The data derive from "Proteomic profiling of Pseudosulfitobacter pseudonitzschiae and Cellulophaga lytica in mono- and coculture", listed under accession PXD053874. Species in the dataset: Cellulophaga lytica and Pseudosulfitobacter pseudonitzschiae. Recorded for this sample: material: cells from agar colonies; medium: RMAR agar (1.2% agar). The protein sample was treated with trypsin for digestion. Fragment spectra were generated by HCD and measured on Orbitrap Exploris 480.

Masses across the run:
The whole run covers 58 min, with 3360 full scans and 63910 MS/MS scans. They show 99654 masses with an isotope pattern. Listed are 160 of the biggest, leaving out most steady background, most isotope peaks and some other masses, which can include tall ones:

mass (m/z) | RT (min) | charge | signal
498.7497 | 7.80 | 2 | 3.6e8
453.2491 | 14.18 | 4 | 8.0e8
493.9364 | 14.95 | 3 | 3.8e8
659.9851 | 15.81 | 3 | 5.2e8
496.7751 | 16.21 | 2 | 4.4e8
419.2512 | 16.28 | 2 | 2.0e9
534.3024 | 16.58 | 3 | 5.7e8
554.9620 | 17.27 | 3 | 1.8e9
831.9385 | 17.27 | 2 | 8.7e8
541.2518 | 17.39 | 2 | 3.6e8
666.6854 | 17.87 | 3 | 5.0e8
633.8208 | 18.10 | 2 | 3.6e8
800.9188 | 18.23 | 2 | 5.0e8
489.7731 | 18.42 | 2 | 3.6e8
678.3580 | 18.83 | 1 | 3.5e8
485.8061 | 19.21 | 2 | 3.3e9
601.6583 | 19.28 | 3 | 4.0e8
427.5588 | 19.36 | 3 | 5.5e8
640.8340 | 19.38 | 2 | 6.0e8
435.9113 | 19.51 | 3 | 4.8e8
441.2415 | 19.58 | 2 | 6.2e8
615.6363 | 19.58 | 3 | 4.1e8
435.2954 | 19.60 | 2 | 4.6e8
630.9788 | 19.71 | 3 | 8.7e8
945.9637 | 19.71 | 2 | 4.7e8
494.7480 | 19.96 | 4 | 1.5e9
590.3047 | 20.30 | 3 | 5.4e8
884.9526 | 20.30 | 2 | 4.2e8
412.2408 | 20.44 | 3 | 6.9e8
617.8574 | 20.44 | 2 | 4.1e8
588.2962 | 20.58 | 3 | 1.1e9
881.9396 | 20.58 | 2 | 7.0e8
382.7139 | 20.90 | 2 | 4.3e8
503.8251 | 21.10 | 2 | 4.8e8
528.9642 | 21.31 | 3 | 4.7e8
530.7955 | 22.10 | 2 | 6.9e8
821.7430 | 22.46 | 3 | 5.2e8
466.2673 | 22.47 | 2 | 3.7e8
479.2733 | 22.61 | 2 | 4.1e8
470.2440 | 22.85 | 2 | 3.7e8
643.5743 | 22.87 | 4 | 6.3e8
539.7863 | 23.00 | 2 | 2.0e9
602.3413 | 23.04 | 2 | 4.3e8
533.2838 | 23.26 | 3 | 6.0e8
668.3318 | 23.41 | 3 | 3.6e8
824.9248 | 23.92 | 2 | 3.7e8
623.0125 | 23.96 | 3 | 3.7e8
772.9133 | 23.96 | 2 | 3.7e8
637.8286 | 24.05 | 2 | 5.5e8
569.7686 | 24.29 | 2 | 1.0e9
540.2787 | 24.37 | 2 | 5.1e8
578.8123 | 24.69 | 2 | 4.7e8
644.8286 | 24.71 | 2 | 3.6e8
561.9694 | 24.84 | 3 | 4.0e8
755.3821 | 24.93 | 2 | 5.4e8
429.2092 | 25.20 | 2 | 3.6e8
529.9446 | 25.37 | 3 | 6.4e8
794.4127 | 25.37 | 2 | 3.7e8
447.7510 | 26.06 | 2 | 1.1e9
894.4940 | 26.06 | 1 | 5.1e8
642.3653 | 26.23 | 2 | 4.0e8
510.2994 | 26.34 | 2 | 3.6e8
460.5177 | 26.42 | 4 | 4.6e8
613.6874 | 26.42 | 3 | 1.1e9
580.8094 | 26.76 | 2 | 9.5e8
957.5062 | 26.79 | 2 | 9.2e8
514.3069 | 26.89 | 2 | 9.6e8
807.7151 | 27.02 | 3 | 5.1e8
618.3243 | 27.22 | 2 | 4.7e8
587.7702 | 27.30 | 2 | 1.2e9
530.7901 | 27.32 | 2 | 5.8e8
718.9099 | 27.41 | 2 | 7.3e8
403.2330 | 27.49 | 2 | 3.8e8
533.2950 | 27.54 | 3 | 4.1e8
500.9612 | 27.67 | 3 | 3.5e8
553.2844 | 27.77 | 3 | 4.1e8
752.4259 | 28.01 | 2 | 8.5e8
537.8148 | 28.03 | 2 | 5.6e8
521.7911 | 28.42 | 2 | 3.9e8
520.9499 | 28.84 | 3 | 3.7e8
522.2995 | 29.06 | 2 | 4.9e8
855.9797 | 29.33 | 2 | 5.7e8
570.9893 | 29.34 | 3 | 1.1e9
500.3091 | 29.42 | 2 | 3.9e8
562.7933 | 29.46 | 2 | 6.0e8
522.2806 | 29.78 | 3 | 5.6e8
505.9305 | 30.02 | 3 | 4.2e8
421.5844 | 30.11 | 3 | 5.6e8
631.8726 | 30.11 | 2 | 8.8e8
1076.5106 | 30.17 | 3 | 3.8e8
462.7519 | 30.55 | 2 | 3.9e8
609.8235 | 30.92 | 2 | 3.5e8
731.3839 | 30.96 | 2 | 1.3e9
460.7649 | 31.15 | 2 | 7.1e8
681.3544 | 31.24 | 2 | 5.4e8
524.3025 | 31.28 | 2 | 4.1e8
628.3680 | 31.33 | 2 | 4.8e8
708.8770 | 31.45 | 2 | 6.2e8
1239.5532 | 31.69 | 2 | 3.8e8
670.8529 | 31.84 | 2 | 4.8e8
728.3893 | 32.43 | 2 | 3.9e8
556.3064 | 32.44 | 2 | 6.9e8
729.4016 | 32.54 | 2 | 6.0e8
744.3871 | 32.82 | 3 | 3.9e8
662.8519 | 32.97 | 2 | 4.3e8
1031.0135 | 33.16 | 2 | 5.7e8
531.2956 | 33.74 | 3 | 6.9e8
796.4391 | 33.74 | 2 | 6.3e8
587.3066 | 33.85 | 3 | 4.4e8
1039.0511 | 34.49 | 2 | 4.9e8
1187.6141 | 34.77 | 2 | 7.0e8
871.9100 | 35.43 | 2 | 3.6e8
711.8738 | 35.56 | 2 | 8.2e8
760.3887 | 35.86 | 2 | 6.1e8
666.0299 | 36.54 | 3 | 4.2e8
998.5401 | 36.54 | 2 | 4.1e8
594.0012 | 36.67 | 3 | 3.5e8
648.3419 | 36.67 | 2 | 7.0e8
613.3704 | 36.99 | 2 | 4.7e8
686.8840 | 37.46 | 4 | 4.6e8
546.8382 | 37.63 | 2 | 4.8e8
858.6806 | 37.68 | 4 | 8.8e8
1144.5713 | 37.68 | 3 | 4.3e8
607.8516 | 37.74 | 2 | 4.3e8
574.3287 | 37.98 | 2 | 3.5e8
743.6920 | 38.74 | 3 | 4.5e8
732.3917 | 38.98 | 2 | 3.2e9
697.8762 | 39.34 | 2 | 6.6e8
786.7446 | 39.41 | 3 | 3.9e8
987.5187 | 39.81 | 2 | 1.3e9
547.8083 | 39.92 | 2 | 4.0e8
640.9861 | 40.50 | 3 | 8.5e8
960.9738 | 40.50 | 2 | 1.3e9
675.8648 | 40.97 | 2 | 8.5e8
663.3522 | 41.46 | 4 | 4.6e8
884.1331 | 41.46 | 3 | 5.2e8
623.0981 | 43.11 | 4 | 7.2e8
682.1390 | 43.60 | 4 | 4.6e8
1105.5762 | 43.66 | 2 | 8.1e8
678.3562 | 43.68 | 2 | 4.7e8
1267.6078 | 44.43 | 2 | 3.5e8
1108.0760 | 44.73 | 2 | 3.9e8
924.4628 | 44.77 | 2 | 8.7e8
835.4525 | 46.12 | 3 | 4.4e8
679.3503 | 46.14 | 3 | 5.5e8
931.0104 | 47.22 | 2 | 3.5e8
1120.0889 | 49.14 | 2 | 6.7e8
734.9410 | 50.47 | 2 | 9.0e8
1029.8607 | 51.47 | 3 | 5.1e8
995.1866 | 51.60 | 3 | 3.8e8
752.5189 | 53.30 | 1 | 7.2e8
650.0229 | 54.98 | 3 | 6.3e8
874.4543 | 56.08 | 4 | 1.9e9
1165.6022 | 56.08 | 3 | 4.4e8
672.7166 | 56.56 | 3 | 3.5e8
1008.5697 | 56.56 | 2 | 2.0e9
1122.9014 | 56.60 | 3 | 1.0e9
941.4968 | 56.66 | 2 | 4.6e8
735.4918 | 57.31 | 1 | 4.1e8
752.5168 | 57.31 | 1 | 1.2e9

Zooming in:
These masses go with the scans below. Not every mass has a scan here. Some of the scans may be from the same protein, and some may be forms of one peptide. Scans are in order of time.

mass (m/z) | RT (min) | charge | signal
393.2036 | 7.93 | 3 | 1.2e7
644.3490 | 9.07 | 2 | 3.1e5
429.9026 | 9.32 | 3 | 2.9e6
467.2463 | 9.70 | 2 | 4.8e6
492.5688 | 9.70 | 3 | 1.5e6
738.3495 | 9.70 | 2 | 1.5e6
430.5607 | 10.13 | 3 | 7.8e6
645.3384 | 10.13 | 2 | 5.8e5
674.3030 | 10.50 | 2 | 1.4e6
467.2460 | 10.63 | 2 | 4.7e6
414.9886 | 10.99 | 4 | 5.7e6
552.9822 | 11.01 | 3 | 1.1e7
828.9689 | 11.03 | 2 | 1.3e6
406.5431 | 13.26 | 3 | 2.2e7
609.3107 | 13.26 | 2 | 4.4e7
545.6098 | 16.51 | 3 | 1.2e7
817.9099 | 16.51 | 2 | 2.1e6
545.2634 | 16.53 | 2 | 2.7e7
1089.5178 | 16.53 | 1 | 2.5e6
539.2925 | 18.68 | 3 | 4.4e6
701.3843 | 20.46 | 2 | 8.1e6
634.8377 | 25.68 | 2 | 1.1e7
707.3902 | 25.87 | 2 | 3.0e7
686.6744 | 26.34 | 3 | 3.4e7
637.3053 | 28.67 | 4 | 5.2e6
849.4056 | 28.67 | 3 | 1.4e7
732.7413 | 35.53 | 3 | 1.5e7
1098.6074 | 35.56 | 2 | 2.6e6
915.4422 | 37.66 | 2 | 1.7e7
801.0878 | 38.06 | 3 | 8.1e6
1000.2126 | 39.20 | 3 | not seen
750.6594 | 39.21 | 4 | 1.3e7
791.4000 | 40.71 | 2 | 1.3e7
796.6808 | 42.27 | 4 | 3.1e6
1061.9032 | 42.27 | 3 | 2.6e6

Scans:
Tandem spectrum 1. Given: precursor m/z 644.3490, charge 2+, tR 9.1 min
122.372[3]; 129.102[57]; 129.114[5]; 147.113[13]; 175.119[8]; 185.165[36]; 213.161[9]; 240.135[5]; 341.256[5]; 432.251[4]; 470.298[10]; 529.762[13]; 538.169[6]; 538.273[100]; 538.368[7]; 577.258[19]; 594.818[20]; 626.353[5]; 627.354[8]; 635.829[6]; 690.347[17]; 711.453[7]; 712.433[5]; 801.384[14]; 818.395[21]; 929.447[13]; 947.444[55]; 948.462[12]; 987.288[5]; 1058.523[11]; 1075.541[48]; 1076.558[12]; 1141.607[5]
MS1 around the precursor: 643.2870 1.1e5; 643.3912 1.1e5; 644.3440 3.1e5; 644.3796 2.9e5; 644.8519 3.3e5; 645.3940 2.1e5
Peak assignments: y1 147.113, y5 577.258, y6 690.347, y7 818.395, y8 947.444, y9 1075.541, y9^2+ 538.273, y10^2+ 594.818, b2 213.161, b3 341.256, b4 470.298, b6 711.453, b10 1141.607, y1-H2O 129.102, y7-NH3 801.384, y8-H2O 929.447, y9-NH3 1058.523, y9-NH3^2+ 529.762, a2 185.165, prec-NH3^2+ 635.829
Ranked matches:
- VIKEQLSNNDK | 99%
From: ATP synthase subunit b (atpF, F0RHV3)

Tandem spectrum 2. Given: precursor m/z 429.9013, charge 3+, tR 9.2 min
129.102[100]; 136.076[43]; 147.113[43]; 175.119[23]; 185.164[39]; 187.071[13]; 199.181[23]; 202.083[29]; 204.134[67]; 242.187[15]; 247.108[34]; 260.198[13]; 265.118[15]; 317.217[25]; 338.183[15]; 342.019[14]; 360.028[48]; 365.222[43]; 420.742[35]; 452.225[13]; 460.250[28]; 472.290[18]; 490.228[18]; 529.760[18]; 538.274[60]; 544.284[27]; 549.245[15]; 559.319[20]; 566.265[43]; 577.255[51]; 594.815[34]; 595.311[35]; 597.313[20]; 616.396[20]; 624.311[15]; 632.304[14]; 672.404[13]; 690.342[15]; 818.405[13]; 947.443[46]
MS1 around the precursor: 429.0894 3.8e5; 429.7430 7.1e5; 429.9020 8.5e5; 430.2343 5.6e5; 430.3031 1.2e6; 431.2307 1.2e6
Same neutral mass as scan 1, at another charge and at about the same time. Recurring here: that scan's y1, y5, y6, y7, y8, y9^2+ and y10^2+.
Peak assignments: y1 147.113, y4 490.228, y5 577.255, y6 690.342, y7 818.405, y8 947.443, y9^2+ 538.274, y10^2+ 594.815, y1-H2O 129.102, y9-NH3^2+ 529.760, a2 185.164, y10^2+ iso1 595.311
Ranked matches:
- VIKEQLSNNDK | 99%
From: ATP synthase subunit b (atpF, F0RHV3)

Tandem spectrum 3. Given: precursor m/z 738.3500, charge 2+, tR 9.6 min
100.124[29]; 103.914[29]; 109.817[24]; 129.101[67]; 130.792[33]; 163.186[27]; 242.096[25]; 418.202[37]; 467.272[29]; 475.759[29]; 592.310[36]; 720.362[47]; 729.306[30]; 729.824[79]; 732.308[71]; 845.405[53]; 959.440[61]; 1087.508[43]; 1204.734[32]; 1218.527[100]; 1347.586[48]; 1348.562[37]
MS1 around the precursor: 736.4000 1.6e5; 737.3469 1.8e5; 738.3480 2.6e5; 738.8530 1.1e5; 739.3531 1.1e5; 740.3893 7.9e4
Peak assignments: y3 418.202, y7 845.405, y8 959.440, y9 1087.508, y11 1347.586, prec-NH3^2+ 729.824
Ranked matches:
- KEMQNLQADNER | 90%
From: ATP synthase subunit b (atpF, F0RHV3)

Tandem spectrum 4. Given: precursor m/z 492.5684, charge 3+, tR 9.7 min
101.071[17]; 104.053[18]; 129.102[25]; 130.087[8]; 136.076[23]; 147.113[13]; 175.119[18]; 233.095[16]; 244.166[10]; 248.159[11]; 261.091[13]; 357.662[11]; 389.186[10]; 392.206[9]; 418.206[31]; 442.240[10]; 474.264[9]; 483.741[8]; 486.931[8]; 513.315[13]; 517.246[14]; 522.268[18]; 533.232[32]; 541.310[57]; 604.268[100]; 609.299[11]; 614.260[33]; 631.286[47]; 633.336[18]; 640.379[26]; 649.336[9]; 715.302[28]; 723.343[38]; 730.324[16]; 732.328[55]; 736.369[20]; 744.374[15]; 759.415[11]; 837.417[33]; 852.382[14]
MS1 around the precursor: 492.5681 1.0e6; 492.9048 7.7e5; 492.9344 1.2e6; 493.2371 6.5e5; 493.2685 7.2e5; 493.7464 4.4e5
Peak assignments: y1 175.119, y3 418.206, y4 533.232, y5 604.268, y6 732.328, b3 389.186, b4 517.246, b5 631.286, b6 744.374, y6-NH3 715.302, y6-H2O^2+ 357.662, b5-NH3 614.260, int EM-CO 233.095, int EM 261.091, imm. Q 101.071, imm. M 104.053
Ranked matches:
- KEMQNLQADNER | 99%
From: ATP synthase subunit b (atpF, F0RHV3)
Likely also present: ERVGVVTSNKMEK (3+, m/z 492.93): y1 147.113, b4 442.240, b5 541.310, b6 640.379, y5 649.336, y6 736.369, y7 837.417

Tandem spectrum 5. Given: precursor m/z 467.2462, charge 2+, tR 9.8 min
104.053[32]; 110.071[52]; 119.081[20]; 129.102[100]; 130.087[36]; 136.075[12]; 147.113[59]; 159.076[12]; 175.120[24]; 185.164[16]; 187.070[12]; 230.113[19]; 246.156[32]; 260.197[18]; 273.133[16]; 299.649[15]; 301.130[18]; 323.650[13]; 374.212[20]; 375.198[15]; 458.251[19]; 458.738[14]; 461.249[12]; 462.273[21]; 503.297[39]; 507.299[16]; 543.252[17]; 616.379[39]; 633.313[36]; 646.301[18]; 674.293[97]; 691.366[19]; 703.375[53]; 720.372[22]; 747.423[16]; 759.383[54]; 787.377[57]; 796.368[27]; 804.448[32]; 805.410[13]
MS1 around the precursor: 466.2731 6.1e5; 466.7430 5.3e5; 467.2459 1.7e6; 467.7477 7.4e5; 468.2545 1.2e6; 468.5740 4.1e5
Peak assignments: y1 147.113, y2 260.197, y4 462.273, b5 543.252, b6 674.293, b7 787.377, y1-H2O 129.102, y1-NH3 130.087, y3-NH3 374.212, a6 646.301, a7 759.383, imm. M 104.053
Ranked matches:
- AERDAMLK | 60%
- DAMLKEAR | 10%
Different peptides fit this precursor.

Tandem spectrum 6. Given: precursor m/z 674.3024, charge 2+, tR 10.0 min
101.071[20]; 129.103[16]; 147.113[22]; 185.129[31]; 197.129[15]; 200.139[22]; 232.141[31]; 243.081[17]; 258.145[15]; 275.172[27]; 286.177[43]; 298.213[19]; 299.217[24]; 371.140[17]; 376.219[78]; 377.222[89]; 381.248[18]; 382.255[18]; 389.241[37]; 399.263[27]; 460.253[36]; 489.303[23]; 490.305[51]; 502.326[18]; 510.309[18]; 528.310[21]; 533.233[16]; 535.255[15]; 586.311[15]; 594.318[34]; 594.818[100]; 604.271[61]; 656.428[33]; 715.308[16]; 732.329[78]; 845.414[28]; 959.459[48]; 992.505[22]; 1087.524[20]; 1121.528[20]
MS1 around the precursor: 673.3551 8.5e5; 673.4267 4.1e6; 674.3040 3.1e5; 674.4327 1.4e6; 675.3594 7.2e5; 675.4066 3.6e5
Against scan 4, this peptide measures about 128.09 Da lighter. The peaks in common include scan 4's y4, y5 and y6.
Peak assignments: y4 533.233, y5 604.271, y6 732.329, y7 845.414, y8 959.459, y9 1087.524, y6-NH3 715.308, y9-H2O^2+ 535.255, b2-H2O 243.081, b3-H2O 371.140, imm. Q 101.071
Ranked matches:
- EMQNLQADNER | 99%
From: ATP synthase subunit b (atpF, F0RHV3)

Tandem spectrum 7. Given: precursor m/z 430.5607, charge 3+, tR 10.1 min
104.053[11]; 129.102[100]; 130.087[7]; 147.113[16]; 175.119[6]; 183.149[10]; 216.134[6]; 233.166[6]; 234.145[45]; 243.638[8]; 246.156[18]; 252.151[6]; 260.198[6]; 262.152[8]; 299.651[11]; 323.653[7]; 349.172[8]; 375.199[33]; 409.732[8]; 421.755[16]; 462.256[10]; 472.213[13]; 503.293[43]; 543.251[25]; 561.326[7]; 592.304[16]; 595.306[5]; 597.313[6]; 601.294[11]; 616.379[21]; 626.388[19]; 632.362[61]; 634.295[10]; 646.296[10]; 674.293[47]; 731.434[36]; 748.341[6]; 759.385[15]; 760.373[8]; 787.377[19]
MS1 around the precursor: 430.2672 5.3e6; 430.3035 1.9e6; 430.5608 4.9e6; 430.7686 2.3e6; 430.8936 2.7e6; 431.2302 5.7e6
Peak assignments: y1 175.119, y2 246.156, y3 375.199, y4 503.293, y4^2+ 252.151, y5 616.379, y7^2+ 409.732, b4 472.213, b5 543.251, b6 674.293, b7 787.377, y4-NH3^2+ 243.638, a6 646.296, a7 759.385, imm. M 104.053
Ranked matches:
- AERDAMLKEAR | 99%
From: ATP synthase subunit b (atpF, F0RHV3)
Likely also present: KVAVLDSK (2+, m/z 430.27): y1 147.113, y2 234.145, y3 349.172, y4 462.256, y5 561.326, b6 626.388, y6 632.362, y7 731.434

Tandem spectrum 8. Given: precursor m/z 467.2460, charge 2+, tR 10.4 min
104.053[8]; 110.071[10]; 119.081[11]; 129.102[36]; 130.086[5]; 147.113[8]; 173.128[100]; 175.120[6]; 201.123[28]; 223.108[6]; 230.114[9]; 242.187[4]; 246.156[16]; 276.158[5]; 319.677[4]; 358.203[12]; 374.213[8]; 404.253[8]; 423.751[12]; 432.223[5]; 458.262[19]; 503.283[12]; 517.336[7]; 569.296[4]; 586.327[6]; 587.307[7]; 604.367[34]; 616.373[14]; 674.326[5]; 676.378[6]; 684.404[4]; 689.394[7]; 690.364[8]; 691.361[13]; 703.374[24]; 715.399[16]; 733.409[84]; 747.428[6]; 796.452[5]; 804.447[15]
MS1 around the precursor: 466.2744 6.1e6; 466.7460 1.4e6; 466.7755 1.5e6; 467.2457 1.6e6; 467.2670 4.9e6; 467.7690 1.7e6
Against scan 7, the neutral mass is about 356.18 Da lighter. Shared peaks include that scan's y1, y2 and y5.
Peak assignments: y1 175.120, y2 246.156, y5 616.373, y6 747.428, y6^2+ 374.213, imm. M 104.053
Ranked matches:
- DAMLKEAR | 90%
From: ATP synthase subunit b (atpF, F0RHV3)
Likely also present: SLESLKEK (2+, m/z 467.27): y1 147.113, b2 201.123, y2 276.158, y3 404.253, y4 517.336, y5 604.367, y6 733.409

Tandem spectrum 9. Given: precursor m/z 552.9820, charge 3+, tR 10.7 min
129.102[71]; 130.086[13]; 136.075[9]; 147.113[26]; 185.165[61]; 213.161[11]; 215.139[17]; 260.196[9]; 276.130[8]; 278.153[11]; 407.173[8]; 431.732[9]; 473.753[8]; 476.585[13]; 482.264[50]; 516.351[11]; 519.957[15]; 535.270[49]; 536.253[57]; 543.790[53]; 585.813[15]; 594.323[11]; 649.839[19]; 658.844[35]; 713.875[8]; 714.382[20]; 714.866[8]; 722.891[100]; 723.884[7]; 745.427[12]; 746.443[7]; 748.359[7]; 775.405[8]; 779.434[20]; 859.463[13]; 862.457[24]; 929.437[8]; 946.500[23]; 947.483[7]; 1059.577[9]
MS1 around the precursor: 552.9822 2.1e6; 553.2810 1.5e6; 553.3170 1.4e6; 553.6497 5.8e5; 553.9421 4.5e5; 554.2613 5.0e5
Against scan 1, this peptide measures about 369.24 Da heavier. The peaks in common include scan 1's b2 and y1. Shifted by that mass, divided by the ion's charge: that scan's y5 to 946.500 (y8 here), y6 to 1059.577 (y9 here), y9^2+ to 722.891 (y12^2+ here), y10^2+ to 779.434 (y13^2+ here).
Peak assignments: y1 147.113, y2 260.196, y4 516.351, y6 745.427, y7 859.463, y8 946.500, y8^2+ 473.753, y9 1059.577, y10^2+ 594.323, y11^2+ 658.844, y12^2+ 722.891, y12^3+ 482.264, y13^2+ 779.434, y13^3+ 519.957, b2 213.161, y1-H2O 129.102, y1-NH3 130.086, y10-NH3^2+ 585.813, y11-H2O^2+ 649.839, y12-NH3^2+ 714.382, a2 185.165
Ranked matches:
- VIKEQLSNNDKQLK | 99%
From: ATP synthase subunit b (atpF, F0RHV3)

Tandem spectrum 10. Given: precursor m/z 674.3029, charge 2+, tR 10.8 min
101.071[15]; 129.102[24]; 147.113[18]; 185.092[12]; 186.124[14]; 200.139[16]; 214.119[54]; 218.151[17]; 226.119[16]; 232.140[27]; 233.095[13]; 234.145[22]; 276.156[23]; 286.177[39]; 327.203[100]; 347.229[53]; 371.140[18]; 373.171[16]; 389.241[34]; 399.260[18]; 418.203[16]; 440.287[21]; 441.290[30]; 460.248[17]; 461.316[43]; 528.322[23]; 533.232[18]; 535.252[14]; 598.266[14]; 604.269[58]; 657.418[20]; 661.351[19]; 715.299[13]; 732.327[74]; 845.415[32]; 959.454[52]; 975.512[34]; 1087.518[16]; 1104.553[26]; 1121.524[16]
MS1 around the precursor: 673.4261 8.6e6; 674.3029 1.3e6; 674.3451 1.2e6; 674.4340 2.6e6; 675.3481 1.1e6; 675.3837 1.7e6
The same precursor as scan 6. The peaks in common include that scan's y4, y5, y6, y7, y8 and y9.
Peak assignments: y3 418.203, y4 533.232, y5 604.269, y6 732.327, y7 845.415, y8 959.454, y9 1087.518, y6-NH3 715.299, y9-H2O^2+ 535.252, b3-H2O 371.140, b5-H2O 598.266, a2 233.095, imm. Q 101.071
Ranked matches:
- EMQNLQADNER | 99%
From: ATP synthase subunit b (atpF, F0RHV3)
Likely also present: DKESQVSNELAK (2+, m/z 674.34): y1 147.113, y2 218.151, b3 373.171, y6 661.351, y9 975.512, y10 1104.553

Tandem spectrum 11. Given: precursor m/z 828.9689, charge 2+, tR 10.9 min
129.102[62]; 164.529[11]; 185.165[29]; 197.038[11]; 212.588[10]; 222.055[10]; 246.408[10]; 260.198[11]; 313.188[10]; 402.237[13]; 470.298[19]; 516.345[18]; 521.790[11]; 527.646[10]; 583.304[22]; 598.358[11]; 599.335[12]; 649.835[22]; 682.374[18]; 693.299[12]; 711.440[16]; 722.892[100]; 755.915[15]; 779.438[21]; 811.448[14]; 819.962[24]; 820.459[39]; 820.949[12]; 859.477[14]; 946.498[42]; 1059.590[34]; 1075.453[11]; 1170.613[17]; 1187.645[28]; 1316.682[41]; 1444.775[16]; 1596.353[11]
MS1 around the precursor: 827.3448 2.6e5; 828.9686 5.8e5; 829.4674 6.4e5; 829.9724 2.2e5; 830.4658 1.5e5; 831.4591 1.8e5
The same neutral mass as scan 9, in a different charge state and at about the same time. Recurring here: that scan's y2, y4, y7, y8, y9, y12^2+ and y13^2+.
Peak assignments: y2 260.198, y4 516.345, y7 859.477, y8 946.498, y9 1059.590, y10 1187.645, y11 1316.682, y12 1444.775, y12^2+ 722.892, y13^2+ 779.438, b4 470.298, b5 598.358, b6 711.440, b13^2+ 755.915, y1-H2O 129.102, y10-NH3 1170.613, y11-H2O^2+ 649.835, a2 185.165, prec-H2O^2+ 819.962, prec-NH3^2+ 820.459
Ranked matches:
- VIKEQLSNNDKQLK | 99%
From: ATP synthase subunit b (atpF, F0RHV3)

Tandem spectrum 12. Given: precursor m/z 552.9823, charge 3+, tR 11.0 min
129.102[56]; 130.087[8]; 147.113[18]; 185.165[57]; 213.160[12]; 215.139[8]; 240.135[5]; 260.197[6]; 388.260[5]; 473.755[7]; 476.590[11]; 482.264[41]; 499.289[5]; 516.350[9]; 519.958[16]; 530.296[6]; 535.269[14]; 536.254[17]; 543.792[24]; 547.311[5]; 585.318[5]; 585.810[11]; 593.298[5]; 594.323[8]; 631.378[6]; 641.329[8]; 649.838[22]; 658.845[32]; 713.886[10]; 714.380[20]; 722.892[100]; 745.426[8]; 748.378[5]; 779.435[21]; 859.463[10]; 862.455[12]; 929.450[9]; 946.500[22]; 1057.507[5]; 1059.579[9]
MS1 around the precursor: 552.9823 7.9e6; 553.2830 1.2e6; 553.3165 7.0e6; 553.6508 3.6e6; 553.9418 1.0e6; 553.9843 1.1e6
Same precursor as scan 9 and at about the same time. Shared peaks include that scan's y8^2+, y9, y10^2+, y11^2+, y12^2+, y12^3+, y13^2+ and y13^3+.
Peak assignments: y1 147.113, y2 260.197, y3 388.260, y4 516.350, y5 631.378, y6 745.426, y7 859.463, y8 946.500, y8^2+ 473.755, y9 1059.579, y9^2+ 530.296, y10^2+ 594.323, y11^2+ 658.845, y12^2+ 722.892, y12^3+ 482.264, y13^2+ 779.435, y13^3+ 519.958, b2 213.160, y1-H2O 129.102, y1-NH3 130.087, y10-H2O^2+ 585.318, y10-NH3^2+ 585.810, y11-H2O^2+ 649.838, y12-H2O^2+ 713.886, y12-NH3^2+ 714.380, a2 185.165, prec-NH3^3+ 547.311, int IKEQ 499.289
Ranked matches:
- VIKEQLSNNDKQLK | 99%
From: ATP synthase subunit b (atpF, F0RHV3)

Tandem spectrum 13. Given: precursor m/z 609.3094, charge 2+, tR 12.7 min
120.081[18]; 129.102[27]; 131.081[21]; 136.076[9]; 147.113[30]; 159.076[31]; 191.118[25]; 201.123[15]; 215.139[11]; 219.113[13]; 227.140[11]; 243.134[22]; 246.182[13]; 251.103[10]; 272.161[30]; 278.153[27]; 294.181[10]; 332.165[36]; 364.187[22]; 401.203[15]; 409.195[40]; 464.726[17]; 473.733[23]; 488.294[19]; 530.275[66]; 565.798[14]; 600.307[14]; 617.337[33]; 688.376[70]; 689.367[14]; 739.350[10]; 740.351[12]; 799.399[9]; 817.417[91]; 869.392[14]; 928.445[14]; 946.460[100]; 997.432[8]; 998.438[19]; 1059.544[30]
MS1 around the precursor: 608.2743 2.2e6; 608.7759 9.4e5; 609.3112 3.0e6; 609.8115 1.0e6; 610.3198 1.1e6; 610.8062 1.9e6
Peak assignments: y1 147.113, y4 488.294, y5 617.337, y6 688.376, y7 817.417, y8 946.460, y8^2+ 473.733, y9 1059.544, y9^2+ 530.275, y10^2+ 565.798, b2 159.076, b3 272.161, b4 401.203, y1-H2O 129.102, y7-H2O 799.399, y8-H2O 928.445, y8-H2O^2+ 464.726, a2 131.081, prec-H2O^2+ 600.307, int LE-CO 215.139, int LE 243.134
Ranked matches:
- SALEEAENARK | 99%
From: ATP synthase subunit b (atpF, F0RHV3)

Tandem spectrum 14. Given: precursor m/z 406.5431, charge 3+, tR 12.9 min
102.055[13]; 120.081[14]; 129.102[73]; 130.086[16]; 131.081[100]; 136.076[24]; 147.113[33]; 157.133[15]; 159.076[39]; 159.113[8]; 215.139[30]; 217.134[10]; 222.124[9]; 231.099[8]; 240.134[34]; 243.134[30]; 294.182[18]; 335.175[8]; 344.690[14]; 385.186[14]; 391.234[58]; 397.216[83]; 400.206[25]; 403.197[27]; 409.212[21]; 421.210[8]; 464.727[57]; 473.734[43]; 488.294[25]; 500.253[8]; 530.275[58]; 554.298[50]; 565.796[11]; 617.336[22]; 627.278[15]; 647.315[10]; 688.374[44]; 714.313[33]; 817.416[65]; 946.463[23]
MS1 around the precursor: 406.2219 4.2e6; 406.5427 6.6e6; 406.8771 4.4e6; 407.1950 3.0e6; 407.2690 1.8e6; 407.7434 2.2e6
Same neutral mass as scan 13, in a different charge state and at about the same time. The peaks in common include scan 13's y4, y5, y6, y7, y8, y8^2+, y9^2+ and y10^2+.
Peak assignments: y1 147.113, y4 488.294, y5 617.336, y6 688.374, y6^2+ 344.690, y7 817.416, y7^2+ 409.212, y8 946.463, y8^2+ 473.734, y9^2+ 530.275, y10^2+ 565.796, b2 159.076, y1-H2O 129.102, y1-NH3 130.086, y7-H2O^2+ 400.206, y8-H2O^2+ 464.727, a2 131.081, int LE-CO 215.139, int LE 243.134, imm. E 102.055
Ranked matches:
- SALEEAENARK | 99%
From: ATP synthase subunit b (atpF, F0RHV3)

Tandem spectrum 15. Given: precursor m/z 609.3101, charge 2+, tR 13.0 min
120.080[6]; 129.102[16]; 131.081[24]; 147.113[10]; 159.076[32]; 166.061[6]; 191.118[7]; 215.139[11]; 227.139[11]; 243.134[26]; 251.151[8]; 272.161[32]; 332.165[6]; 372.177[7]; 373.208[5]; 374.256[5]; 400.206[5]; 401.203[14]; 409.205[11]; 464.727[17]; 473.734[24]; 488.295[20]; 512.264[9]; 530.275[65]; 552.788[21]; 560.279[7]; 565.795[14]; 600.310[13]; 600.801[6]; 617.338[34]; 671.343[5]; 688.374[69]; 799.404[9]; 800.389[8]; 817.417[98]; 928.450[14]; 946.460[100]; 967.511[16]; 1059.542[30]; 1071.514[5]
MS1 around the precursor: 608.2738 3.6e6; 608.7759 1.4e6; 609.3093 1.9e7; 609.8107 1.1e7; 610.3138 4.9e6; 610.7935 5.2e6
Same precursor as scan 13 and at about the same time. The peaks in common include scan 13's y5, y6, y7, y8, y8^2+, y9, y9^2+ and y10^2+.
Peak assignments: y1 147.113, y4 488.295, y5 617.338, y6 688.374, y7 817.417, y8 946.460, y8^2+ 473.734, y9 1059.542, y9^2+ 530.275, y10^2+ 565.795, b2 159.076, b3 272.161, b4 401.203, b10 1071.514, y1-H2O 129.102, y6-NH3 671.343, y7-H2O 799.404, y7-NH3 800.389, y7-H2O^2+ 400.206, y8-H2O 928.450, y8-H2O^2+ 464.727, a2 131.081, a4 373.208, prec-H2O^2+ 600.310, prec-NH3^2+ 600.801, int LE-CO 215.139, int LE 243.134, int LEE 372.177
Ranked matches:
- SALEEAENARK | 99%
From: ATP synthase subunit b (atpF, F0RHV3)

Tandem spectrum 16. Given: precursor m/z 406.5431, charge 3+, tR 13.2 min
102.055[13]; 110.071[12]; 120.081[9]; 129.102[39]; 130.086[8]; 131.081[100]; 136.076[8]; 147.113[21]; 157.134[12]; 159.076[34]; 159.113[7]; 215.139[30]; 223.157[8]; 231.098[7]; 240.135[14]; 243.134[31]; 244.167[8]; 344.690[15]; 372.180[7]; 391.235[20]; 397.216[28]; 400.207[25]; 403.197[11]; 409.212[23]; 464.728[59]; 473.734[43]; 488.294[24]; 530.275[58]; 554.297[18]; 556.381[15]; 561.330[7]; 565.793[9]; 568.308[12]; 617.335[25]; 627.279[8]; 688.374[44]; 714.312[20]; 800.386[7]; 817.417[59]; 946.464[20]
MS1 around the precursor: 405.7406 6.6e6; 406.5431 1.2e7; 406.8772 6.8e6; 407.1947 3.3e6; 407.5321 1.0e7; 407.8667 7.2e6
The same precursor as scan 14 and at about the same time. Shared peaks include scan 14's y6, y6^2+, y7, y7^2+, y8, y8^2+, y9^2+ and y10^2+.
Peak assignments: y1 147.113, y4 488.294, y5 617.335, y6 688.374, y6^2+ 344.690, y7 817.417, y7^2+ 409.212, y8 946.464, y8^2+ 473.734, y9^2+ 530.275, y10^2+ 565.793, b2 159.076, y1-H2O 129.102, y1-NH3 130.086, y7-NH3 800.386, y7-H2O^2+ 400.207, y8-H2O^2+ 464.728, a2 131.081, a3 244.167, int LE-CO 215.139, int LE 243.134, imm. E 102.055
Ranked matches:
- SALEEAENARK | 99%
From: ATP synthase subunit b (atpF, F0RHV3)

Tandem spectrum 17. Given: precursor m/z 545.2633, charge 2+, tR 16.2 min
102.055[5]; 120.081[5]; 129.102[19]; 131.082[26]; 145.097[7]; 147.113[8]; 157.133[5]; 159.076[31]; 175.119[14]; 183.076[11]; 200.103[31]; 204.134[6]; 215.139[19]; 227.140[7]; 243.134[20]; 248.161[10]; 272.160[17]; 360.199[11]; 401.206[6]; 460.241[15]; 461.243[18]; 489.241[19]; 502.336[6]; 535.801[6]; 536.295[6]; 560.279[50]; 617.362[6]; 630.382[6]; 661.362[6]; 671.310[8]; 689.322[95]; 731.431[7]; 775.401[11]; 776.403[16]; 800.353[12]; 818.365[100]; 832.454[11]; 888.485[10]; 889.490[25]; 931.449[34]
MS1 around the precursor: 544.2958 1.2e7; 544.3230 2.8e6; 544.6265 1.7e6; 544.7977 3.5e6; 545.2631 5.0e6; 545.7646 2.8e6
Against scan 13, the neutral mass is about 128.09 Da lighter. The peaks in common include scan 13's b2, b3 and b4. Shifted by that mass: scan 13's y4 to 360.199 (y3 here), y5 to 489.241 (y4 here), y6 to 560.279 (y5 here), y7 to 689.322 (y6 here), y8 to 818.365 (y7 here).
Peak assignments: y1 175.119, y3 360.199, y4 489.241, y5 560.279, y6 689.322, y7 818.365, y8 931.449, b2 159.076, b3 272.160, b4 401.206, y6-H2O 671.310, y7-H2O 800.353, a2 131.082, int LE-CO 215.139, int LE 243.134, imm. E 102.055
Ranked matches:
- SALEEAENAR | 99%
From: ATP synthase subunit b (atpF, F0RHV3)

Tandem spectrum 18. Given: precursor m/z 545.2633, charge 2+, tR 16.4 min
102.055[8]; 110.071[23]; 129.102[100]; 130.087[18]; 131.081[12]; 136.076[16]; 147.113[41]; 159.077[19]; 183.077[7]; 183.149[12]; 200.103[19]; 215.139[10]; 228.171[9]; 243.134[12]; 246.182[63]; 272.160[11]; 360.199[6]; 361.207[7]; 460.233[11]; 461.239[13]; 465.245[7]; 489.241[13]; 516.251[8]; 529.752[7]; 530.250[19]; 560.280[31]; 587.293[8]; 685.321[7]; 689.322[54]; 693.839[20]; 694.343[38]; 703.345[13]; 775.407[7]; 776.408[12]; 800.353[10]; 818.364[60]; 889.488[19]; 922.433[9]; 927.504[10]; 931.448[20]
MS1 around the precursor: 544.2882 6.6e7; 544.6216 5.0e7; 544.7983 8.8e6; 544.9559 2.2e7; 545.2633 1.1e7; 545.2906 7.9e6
Same precursor as scan 17 and at about the same time. The peaks in common include that scan's b2, b3, y3, y4, y5, y6, y7 and y8.
Peak assignments: y3 360.199, y4 489.241, y5 560.280, y6 689.322, y7 818.364, y8 931.448, b2 159.077, b3 272.160, b5 530.250, y7-H2O 800.353, a2 131.081, imm. E 102.055
Ranked matches:
- SALEEAENAR | 99%
From: ATP synthase subunit b (atpF, F0RHV3)

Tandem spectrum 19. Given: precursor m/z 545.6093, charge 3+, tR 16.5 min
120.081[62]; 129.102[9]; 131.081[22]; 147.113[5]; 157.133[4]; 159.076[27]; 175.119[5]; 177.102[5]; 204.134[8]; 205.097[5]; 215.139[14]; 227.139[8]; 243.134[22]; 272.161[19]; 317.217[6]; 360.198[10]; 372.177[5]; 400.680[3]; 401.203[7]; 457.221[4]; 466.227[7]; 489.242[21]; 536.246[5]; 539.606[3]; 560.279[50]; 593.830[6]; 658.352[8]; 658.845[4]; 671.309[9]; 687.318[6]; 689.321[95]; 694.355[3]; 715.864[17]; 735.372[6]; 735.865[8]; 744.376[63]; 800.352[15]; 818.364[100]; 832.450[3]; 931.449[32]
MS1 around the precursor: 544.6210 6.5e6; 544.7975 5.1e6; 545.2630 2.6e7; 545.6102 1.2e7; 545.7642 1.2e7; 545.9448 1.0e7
Peak assignments: y1 175.119, y3 360.198, y4 489.242, y5 560.279, y6 689.321, y7 818.364, y8 931.449, y8^2+ 466.227, y13^2+ 694.355, y6-H2O 671.309, y7-H2O 800.352, y7-H2O^2+ 400.680, y8-H2O^2+ 457.221, int SA-CO 131.081, int SA 159.076, int LE-CO 215.139, int LE 243.134, int SAL 272.161, int LEE 372.177, int SALE 401.203
Ranked matches:
- EDGIKSALEEAENAR via the M+3 peak | 90%
From: ATP synthase subunit b (atpF, F0RHV3)

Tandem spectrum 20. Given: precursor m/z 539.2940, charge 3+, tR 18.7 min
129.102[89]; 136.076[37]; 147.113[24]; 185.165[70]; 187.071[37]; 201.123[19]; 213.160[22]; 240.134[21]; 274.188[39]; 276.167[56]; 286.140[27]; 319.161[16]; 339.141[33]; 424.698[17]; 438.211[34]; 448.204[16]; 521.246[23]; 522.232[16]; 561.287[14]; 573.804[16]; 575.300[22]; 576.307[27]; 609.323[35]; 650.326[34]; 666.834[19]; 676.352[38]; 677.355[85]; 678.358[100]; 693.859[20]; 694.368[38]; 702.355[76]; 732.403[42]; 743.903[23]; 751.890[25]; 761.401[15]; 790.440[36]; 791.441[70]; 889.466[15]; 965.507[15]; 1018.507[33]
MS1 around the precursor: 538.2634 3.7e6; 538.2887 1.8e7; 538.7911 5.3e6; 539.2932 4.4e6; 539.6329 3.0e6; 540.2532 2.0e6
Peak assignments: y1 147.113, y3 319.161, y4 448.204, y5 561.287, y7 761.401, y8 889.466, y9 1018.507, y10^2+ 573.804, y11^2+ 609.323, y12^2+ 666.834, y13^2+ 702.355, y14^2+ 751.890, b2 213.160, y1-H2O 129.102, a2 185.165, int VAD 286.140
Ranked matches:
- IVADAKEQSIIEGDK | 90%
From: ATP synthase subunit b (atpF, F0RHV3)

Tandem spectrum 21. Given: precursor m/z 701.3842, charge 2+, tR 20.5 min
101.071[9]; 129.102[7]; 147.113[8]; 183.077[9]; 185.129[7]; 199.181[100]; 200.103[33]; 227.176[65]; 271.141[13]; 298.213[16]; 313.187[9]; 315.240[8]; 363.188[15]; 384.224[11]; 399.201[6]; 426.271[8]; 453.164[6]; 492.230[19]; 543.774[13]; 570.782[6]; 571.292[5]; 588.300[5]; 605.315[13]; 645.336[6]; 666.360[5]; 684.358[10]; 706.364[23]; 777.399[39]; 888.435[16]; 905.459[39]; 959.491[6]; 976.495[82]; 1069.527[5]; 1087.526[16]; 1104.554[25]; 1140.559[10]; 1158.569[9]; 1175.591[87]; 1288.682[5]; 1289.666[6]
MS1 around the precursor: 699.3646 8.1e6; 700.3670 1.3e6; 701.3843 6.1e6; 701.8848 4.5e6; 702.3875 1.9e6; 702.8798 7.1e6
Peak assignments: y1 147.113, y3 363.188, y4 492.230, y5 605.315, y6 706.364, y7 777.399, y8 905.459, y9 976.495, y10 1104.554, y11 1175.591, y11^2+ 588.300, y12 1288.682, b2 227.176, b3 298.213, b4 426.271, y1-H2O 129.102, y8-NH3 888.435, y10-NH3 1087.526, y10-H2O^2+ 543.774, y11-NH3 1158.569, a2 199.181, int IA 185.129, int AQ 200.103, int AQA 271.141, int IAQ 313.187, int IAQA 384.224, int AQAQ 399.201, imm. Q 101.071
Ranked matches:
- IIAQAQATIESEK | 99%
From: ATP synthase subunit b (atpF, F0RHV3)

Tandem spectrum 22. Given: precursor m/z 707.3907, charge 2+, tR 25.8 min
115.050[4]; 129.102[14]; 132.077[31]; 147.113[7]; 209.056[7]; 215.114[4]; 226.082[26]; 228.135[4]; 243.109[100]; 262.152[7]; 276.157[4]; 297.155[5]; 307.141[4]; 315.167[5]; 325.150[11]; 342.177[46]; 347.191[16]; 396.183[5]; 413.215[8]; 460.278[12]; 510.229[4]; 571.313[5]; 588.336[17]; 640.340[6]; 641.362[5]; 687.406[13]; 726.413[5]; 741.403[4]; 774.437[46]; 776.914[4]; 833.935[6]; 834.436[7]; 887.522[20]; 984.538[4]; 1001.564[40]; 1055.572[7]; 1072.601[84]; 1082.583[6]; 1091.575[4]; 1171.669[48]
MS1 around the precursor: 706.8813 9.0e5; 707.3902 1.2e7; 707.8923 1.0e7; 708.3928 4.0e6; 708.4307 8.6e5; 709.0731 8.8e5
Peak assignments: y1 147.113, y2 276.157, y3 347.191, y4 460.278, y5 588.336, y6 687.406, y7 774.437, y8 887.522, y9 1001.564, y10 1072.601, y11 1171.669, b2 243.109, b3 342.177, b4 413.215, b6 640.340, y1-H2O 129.102, y5-NH3 571.313, y9-NH3 984.538, y10-NH3 1055.572, y12-H2O^2+ 641.362, b2-NH3 226.082, b3-NH3 325.150, b5-NH3 510.229, a2 215.114, int QV 228.135, int NLS-H2O 297.155, int NLS 315.167
Ranked matches:
- NQVANLSVQIAEK | 99%
From: ATP synthase subunit b (atpF, F0RHV3)

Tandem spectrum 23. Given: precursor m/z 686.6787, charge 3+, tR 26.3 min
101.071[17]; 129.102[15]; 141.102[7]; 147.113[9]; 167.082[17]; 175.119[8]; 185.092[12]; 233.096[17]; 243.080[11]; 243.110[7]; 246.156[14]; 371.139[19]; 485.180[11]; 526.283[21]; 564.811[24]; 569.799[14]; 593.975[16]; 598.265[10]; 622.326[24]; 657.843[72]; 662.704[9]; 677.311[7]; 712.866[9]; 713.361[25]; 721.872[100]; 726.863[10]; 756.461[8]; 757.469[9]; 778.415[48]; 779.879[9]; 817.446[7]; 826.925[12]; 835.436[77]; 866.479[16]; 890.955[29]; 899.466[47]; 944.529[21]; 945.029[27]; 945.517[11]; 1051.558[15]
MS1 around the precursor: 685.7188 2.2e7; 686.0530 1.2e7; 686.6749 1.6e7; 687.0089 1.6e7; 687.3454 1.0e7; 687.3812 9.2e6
Peak assignments: y1 175.119, y2 246.156, y9^2+ 564.811, y10^2+ 622.326, y11^2+ 657.843, y12^2+ 721.872, y13^2+ 778.415, y14^2+ 835.436, y15^2+ 899.466, y12-H2O^2+ 712.866, y12-NH3^2+ 713.361, y14-NH3^2+ 826.925, y15-NH3^2+ 890.955, b2-H2O 243.080, b3-H2O 371.139, b4-H2O 485.180, b5-H2O 598.265, a2 233.096, int QN 243.110, imm. Q 101.071
Ranked matches:
- EMQNLQADNERLLQEAR | 90%
From: ATP synthase subunit b (atpF, F0RHV3)

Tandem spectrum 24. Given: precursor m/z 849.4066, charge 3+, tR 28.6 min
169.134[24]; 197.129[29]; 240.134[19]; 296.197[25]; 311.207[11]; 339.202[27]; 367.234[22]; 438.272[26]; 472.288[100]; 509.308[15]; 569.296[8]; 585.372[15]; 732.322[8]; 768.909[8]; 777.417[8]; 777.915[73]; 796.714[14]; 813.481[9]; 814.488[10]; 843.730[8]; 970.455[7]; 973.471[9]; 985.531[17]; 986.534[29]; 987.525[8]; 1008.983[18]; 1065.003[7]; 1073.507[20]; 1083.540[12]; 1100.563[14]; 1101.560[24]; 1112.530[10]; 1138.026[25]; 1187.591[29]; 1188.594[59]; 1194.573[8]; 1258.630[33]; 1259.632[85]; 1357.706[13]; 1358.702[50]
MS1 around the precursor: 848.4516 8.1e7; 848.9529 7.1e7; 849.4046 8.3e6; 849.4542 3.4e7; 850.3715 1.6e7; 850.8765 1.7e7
Relative to scan 14, the neutral mass is about 1328.59 Da heavier. Moved by the same mass, divided by the ion's charge: scan 14's y6^2+ to 1008.983 (y17^2+ here), y7^2+ to 1073.507 (y18^2+ here), y8^2+ to 1138.026 (y19^2+ here), y9^2+ to 1194.573 (y20^2+ here).
Peak assignments: y6 732.322, y16^2+ 973.471, y17^2+ 1008.983, y18^2+ 1073.507, y19^2+ 1138.026, y20^2+ 1194.573, y20^3+ 796.714, b19^2+ 1065.003, prec-NH3^3+ 843.730
Ranked matches:
- SALEEAENARKEMQNLQADNER | 90%
From: ATP synthase subunit b (atpF, F0RHV3)
Likely also present: AAPVVASDGDEVIPLSR (2+, m/z 848.45): b3 240.134, b4 339.202, b5 438.272, y4 472.288, b6 509.308, y5 585.372, y7 813.481, y9 985.531, y10 1100.563, y11 1187.591, y12 1258.630, y13 1357.706

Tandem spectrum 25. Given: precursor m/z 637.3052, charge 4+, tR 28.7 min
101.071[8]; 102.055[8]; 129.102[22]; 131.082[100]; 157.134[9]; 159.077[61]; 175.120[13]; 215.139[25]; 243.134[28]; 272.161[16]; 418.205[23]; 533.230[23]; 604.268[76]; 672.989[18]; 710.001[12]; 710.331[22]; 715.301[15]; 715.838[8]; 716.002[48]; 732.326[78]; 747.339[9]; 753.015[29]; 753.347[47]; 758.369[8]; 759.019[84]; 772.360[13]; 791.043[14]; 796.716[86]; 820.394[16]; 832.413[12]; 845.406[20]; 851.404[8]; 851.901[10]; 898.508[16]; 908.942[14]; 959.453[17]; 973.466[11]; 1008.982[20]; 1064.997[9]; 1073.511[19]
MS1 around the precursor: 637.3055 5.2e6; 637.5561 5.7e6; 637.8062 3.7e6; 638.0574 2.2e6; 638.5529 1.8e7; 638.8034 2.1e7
Same neutral mass as scan 24, at another charge and at about the same time. Shared peaks include that scan's b19^2+, y6, y16^2+, y17^2+, y18^2+ and y20^3+.
Peak assignments: y1 175.120, y3 418.205, y4 533.230, y5 604.268, y6 732.326, y7 845.406, y8 959.453, y15^2+ 908.942, y16^2+ 973.466, y17^2+ 1008.982, y17^3+ 672.989, y18^2+ 1073.511, y18^3+ 716.002, y19^3+ 759.019, y20^3+ 796.716, y21^3+ 820.394, b2 159.077, b3 272.161, b15^2+ 851.404, b19^2+ 1064.997, b19^3+ 710.331, y6-NH3 715.301, a2 131.082, int LE-CO 215.139, int LE 243.134, imm. Q 101.071, imm. E 102.055, b15^2+ iso1 851.901
Ranked matches:
- SALEEAENARKEMQNLQADNER | 99%
From: ATP synthase subunit b (atpF, F0RHV3)

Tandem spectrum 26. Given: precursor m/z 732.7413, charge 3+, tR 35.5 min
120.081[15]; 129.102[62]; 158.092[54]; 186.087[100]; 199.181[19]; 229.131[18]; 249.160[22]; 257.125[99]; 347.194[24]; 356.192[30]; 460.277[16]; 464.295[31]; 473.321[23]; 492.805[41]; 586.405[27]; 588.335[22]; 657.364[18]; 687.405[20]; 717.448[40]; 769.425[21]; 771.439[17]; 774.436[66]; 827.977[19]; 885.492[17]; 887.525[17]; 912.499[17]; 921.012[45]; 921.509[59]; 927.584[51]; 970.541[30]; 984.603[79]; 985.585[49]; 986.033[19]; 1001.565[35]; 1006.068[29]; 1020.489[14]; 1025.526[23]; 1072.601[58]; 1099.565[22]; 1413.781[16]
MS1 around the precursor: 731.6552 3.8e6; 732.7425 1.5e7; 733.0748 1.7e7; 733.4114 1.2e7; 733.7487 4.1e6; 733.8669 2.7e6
Relative to scan 22, the neutral mass is about 782.44 Da heavier. Recurring here: that scan's y3, y4, y5, y6, y7, y8, y9 and y10.
Peak assignments: y3 347.194, y4 460.277, y5 588.335, y6 687.405, y7 774.436, y8 887.525, y9 1001.565, y10 1072.601, y13 1413.781, y14^2+ 771.439, y15^2+ 827.977, y16^2+ 885.492, y17^2+ 921.012, y18^2+ 970.541, y19^2+ 1006.068, b2 186.087, b3 257.125, b4 356.192, y1-H2O 129.102, y17-NH3^2+ 912.499, a2 158.092, a3 229.131, y17^2+ iso1 921.509
Ranked matches:
- NAAVADIKNQVANLSVQIAEK | 99%
From: ATP synthase subunit b (atpF, F0RHV3)
Likely also present: LLKELNDADSIGPIMLGLRK (3+, m/z 732.76): y4 473.321, y5 586.405, y6 717.448, y8 927.584, y9 984.603, b10 1099.565

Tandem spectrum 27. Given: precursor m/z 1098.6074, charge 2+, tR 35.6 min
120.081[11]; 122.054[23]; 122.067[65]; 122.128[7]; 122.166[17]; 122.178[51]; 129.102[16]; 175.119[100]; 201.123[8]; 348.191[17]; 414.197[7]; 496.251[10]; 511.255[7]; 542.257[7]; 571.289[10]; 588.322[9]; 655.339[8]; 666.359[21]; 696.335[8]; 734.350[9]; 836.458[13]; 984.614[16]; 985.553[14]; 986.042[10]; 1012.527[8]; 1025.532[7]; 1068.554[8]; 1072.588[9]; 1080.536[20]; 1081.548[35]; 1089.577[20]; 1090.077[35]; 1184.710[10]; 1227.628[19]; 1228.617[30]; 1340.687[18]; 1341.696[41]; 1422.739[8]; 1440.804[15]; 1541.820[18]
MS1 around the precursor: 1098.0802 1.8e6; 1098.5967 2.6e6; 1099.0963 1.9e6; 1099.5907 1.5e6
Peak assignments: y10 1072.588, b6 542.257, b7 655.339, b10 1025.532, y1-H2O 129.102, prec-H2O^2+ 1089.577, prec-NH3^2+ 1090.077
Ranked matches:
- NAAVADIKNQVANLSVQIAEK | 60%
From: ATP synthase subunit b (atpF, F0RHV3), if the peptide is right

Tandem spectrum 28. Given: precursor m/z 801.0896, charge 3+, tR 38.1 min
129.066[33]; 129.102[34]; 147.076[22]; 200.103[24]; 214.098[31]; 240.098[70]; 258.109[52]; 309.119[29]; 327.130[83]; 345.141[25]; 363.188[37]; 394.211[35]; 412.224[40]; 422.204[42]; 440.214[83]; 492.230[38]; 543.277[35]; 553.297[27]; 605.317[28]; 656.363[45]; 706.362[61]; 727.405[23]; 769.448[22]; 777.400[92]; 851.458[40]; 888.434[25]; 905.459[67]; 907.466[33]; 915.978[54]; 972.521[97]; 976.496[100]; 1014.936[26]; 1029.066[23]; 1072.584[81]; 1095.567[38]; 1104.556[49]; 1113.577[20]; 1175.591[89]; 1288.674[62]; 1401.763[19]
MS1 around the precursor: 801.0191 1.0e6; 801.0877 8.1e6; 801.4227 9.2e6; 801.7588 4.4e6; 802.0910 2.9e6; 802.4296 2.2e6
Against scan 21, the neutral mass is about 999.49 Da heavier. The peaks in common include that scan's y5, y6, y7, y8, y9, y10, y11 and y12.
Peak assignments: y3 363.188, y4 492.230, y5 605.317, y6 706.362, y7 777.400, y8 905.459, y9 976.496, y10 1104.556, y11 1175.591, y12 1288.674, y13 1401.763, y16^2+ 851.458, y17^2+ 915.978, y18^2+ 972.521, y19^2+ 1029.066, y20^2+ 1072.584, b2 258.109, b3 345.141, b10 1113.577, y1-H2O 129.102, y8-NH3 888.434, y17-NH3^2+ 907.466, b2-H2O 240.098, b3-H2O 327.130, b4-H2O 440.214, b5-H2O 553.297, b10-H2O 1095.567, int AQ 200.103
Ranked matches:
- EQSIIEGDKIIAQAQATIESEK | 99%
From: ATP synthase subunit b (atpF, F0RHV3)

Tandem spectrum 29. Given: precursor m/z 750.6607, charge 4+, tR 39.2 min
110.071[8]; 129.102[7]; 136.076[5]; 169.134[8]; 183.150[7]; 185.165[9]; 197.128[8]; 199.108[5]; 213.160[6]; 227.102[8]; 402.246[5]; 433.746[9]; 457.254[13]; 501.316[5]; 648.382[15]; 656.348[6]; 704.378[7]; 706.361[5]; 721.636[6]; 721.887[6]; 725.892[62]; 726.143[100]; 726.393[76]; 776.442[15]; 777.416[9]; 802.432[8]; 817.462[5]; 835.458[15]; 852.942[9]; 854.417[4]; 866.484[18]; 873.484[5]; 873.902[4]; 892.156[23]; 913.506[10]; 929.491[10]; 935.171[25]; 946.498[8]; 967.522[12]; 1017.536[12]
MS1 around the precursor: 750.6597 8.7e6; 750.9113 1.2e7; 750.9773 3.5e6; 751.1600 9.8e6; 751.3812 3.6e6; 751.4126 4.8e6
Peak assignments: none
Ranked matches: no peptide assigned

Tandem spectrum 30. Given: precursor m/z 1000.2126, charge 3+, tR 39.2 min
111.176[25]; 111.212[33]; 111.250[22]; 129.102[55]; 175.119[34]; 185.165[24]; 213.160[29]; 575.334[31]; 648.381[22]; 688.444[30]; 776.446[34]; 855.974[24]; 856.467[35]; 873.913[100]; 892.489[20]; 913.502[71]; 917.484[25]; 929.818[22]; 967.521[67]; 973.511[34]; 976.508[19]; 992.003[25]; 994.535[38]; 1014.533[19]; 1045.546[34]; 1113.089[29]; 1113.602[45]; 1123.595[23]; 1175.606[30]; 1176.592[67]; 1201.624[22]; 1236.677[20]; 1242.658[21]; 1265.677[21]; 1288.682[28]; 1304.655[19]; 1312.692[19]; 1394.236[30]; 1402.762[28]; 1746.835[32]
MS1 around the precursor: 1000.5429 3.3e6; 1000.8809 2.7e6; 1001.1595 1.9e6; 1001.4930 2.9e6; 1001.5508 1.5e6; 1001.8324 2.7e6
Relative to scan 28, the neutral mass is about 597.37 Da heavier. Recurring here: that scan's y9, y11 and y12.
Peak assignments: y9 976.508, y11 1175.606, y12 1288.682, b2 213.160, b16^2+ 855.974, y1-H2O 129.102, a2 185.165, prec-NH3^3+ 994.535
Ranked matches:
- IVADAKEQSIIEGDKIIAQAQATIESEK | 60%
From: ATP synthase subunit b (atpF, F0RHV3), if the peptide is right
Likely also present: VMEEIKATAPEEIQQQMQDNITWIR (3+, m/z 1001.16): y1 175.119, y4 575.334, b9 973.511, y8 1045.546, y9 1176.592, y10 1304.655

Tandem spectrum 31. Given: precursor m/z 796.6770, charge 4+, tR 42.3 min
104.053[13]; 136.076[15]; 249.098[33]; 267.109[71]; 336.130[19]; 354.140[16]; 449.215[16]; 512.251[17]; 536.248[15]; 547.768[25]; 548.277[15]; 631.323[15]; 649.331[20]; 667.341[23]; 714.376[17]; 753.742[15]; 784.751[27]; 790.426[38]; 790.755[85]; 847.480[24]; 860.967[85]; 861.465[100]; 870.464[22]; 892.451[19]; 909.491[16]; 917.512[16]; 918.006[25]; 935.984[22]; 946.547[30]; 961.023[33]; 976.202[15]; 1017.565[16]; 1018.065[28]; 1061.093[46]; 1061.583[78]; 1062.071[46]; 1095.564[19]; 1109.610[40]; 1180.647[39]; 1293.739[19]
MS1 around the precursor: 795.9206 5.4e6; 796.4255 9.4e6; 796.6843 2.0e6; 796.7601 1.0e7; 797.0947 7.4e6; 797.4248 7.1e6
Peak assignments: y26^3+ 909.491, y28^3+ 976.202, b10-H2O 1095.564, b10-H2O^2+ 548.277
Ranked matches:
- EQSIIEGDKIIAQAQATIESEKNAAVADIK | 60%
From: ATP synthase subunit b (atpF, F0RHV3), if the peptide is right
Likely also present: EHSLSLPQMALAYVNSRPFVK (3+, m/z 796.42): b2 267.109, b3 354.140, b6 667.341, y7 847.480, b8 892.451, y8 946.547, y9 1109.610, y10 1180.647, y11 1293.739

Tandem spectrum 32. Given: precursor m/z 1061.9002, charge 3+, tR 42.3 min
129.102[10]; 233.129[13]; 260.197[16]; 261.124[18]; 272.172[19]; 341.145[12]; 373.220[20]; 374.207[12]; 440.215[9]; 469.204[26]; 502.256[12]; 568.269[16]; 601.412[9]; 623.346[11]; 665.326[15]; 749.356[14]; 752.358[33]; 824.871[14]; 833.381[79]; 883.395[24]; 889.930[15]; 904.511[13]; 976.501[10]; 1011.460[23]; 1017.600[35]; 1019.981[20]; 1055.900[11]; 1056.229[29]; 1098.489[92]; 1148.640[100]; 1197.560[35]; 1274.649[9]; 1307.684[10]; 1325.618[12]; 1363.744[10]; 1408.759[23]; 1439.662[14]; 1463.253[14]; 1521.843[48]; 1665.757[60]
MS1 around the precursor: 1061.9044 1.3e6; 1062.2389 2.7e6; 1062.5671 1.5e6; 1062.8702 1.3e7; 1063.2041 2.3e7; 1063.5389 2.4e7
Peak assignments: y2 260.197, y12 1274.649, y26^2+ 1363.744, y1-H2O 129.102, b4-H2O 440.215, b13-NH3 1408.759, prec-H2O^3+ 1055.900, prec-NH3^3+ 1056.229
Ranked matches:
- EQSIIEGDKIIAQAQATIESEKNAAVADIK | 60%
From: ATP synthase subunit b (atpF, F0RHV3), if the peptide is right

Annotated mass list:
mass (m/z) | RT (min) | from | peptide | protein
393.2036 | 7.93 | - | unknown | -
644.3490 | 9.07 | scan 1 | VIKEQLSNNDK | atpF
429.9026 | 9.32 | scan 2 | VIKEQLSNNDK | atpF
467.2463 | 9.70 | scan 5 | AERDAMLK (uncertain) | -
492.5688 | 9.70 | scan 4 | KEMQNLQADNER | atpF
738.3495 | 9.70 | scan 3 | KEMQNLQADNER | atpF
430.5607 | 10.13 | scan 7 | AERDAMLKEAR | atpF
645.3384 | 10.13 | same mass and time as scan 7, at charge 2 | AERDAMLKEAR | atpF
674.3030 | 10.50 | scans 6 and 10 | EMQNLQADNER | atpF
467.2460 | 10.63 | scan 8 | DAMLKEAR | atpF
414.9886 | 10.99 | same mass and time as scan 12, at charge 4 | VIKEQLSNNDKQLK | atpF
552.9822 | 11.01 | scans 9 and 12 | VIKEQLSNNDKQLK | atpF
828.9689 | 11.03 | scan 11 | VIKEQLSNNDKQLK | atpF
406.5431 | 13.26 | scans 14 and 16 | SALEEAENARK | atpF
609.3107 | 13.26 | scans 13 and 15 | SALEEAENARK | atpF
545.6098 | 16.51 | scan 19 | EDGIKSALEEAENAR via the M+3 peak | atpF
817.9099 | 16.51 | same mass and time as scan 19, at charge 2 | EDGIKSALEEAENAR via the M+3 peak | atpF
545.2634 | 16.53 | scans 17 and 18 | SALEEAENAR | atpF
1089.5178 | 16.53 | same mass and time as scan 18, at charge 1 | SALEEAENAR | atpF
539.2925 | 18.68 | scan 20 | IVADAKEQSIIEGDK | atpF
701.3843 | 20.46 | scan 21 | IIAQAQATIESEK | atpF
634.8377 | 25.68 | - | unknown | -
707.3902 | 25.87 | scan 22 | NQVANLSVQIAEK | atpF
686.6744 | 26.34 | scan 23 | EMQNLQADNERLLQEAR | atpF
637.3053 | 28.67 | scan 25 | SALEEAENARKEMQNLQADNER | atpF
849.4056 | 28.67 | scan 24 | SALEEAENARKEMQNLQADNER | atpF
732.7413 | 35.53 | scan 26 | NAAVADIKNQVANLSVQIAEK | atpF
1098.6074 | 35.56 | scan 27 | NAAVADIKNQVANLSVQIAEK (uncertain) | atpF, if the peptide is right
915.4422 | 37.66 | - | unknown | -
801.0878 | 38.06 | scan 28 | EQSIIEGDKIIAQAQATIESEK | atpF
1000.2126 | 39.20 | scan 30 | IVADAKEQSIIEGDKIIAQAQATIESEK (uncertain) | atpF, if the peptide is right
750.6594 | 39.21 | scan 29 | unknown | -
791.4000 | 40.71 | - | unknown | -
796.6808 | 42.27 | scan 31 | EQSIIEGDKIIAQAQATIESEKNAAVADIK (uncertain) | atpF, if the peptide is right
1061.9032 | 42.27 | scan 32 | EQSIIEGDKIIAQAQATIESEKNAAVADIK (uncertain) | atpF, if the peptide is right

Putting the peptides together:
- Scans 1, 2, 3, 4, 6, 7, 8, 9, 10, 11, 12, 13, 14, 15, 16, 17, 18, 19, 20, 21, 22, 23, 24, 25, 26 and 28: 16 peptides of ATP synthase subunit b (atpF, F0RHV3). These scans cover residues 43-86 and 92-154 of its 166 residues. Scans 27, 30, 31 and 32 may belong here too.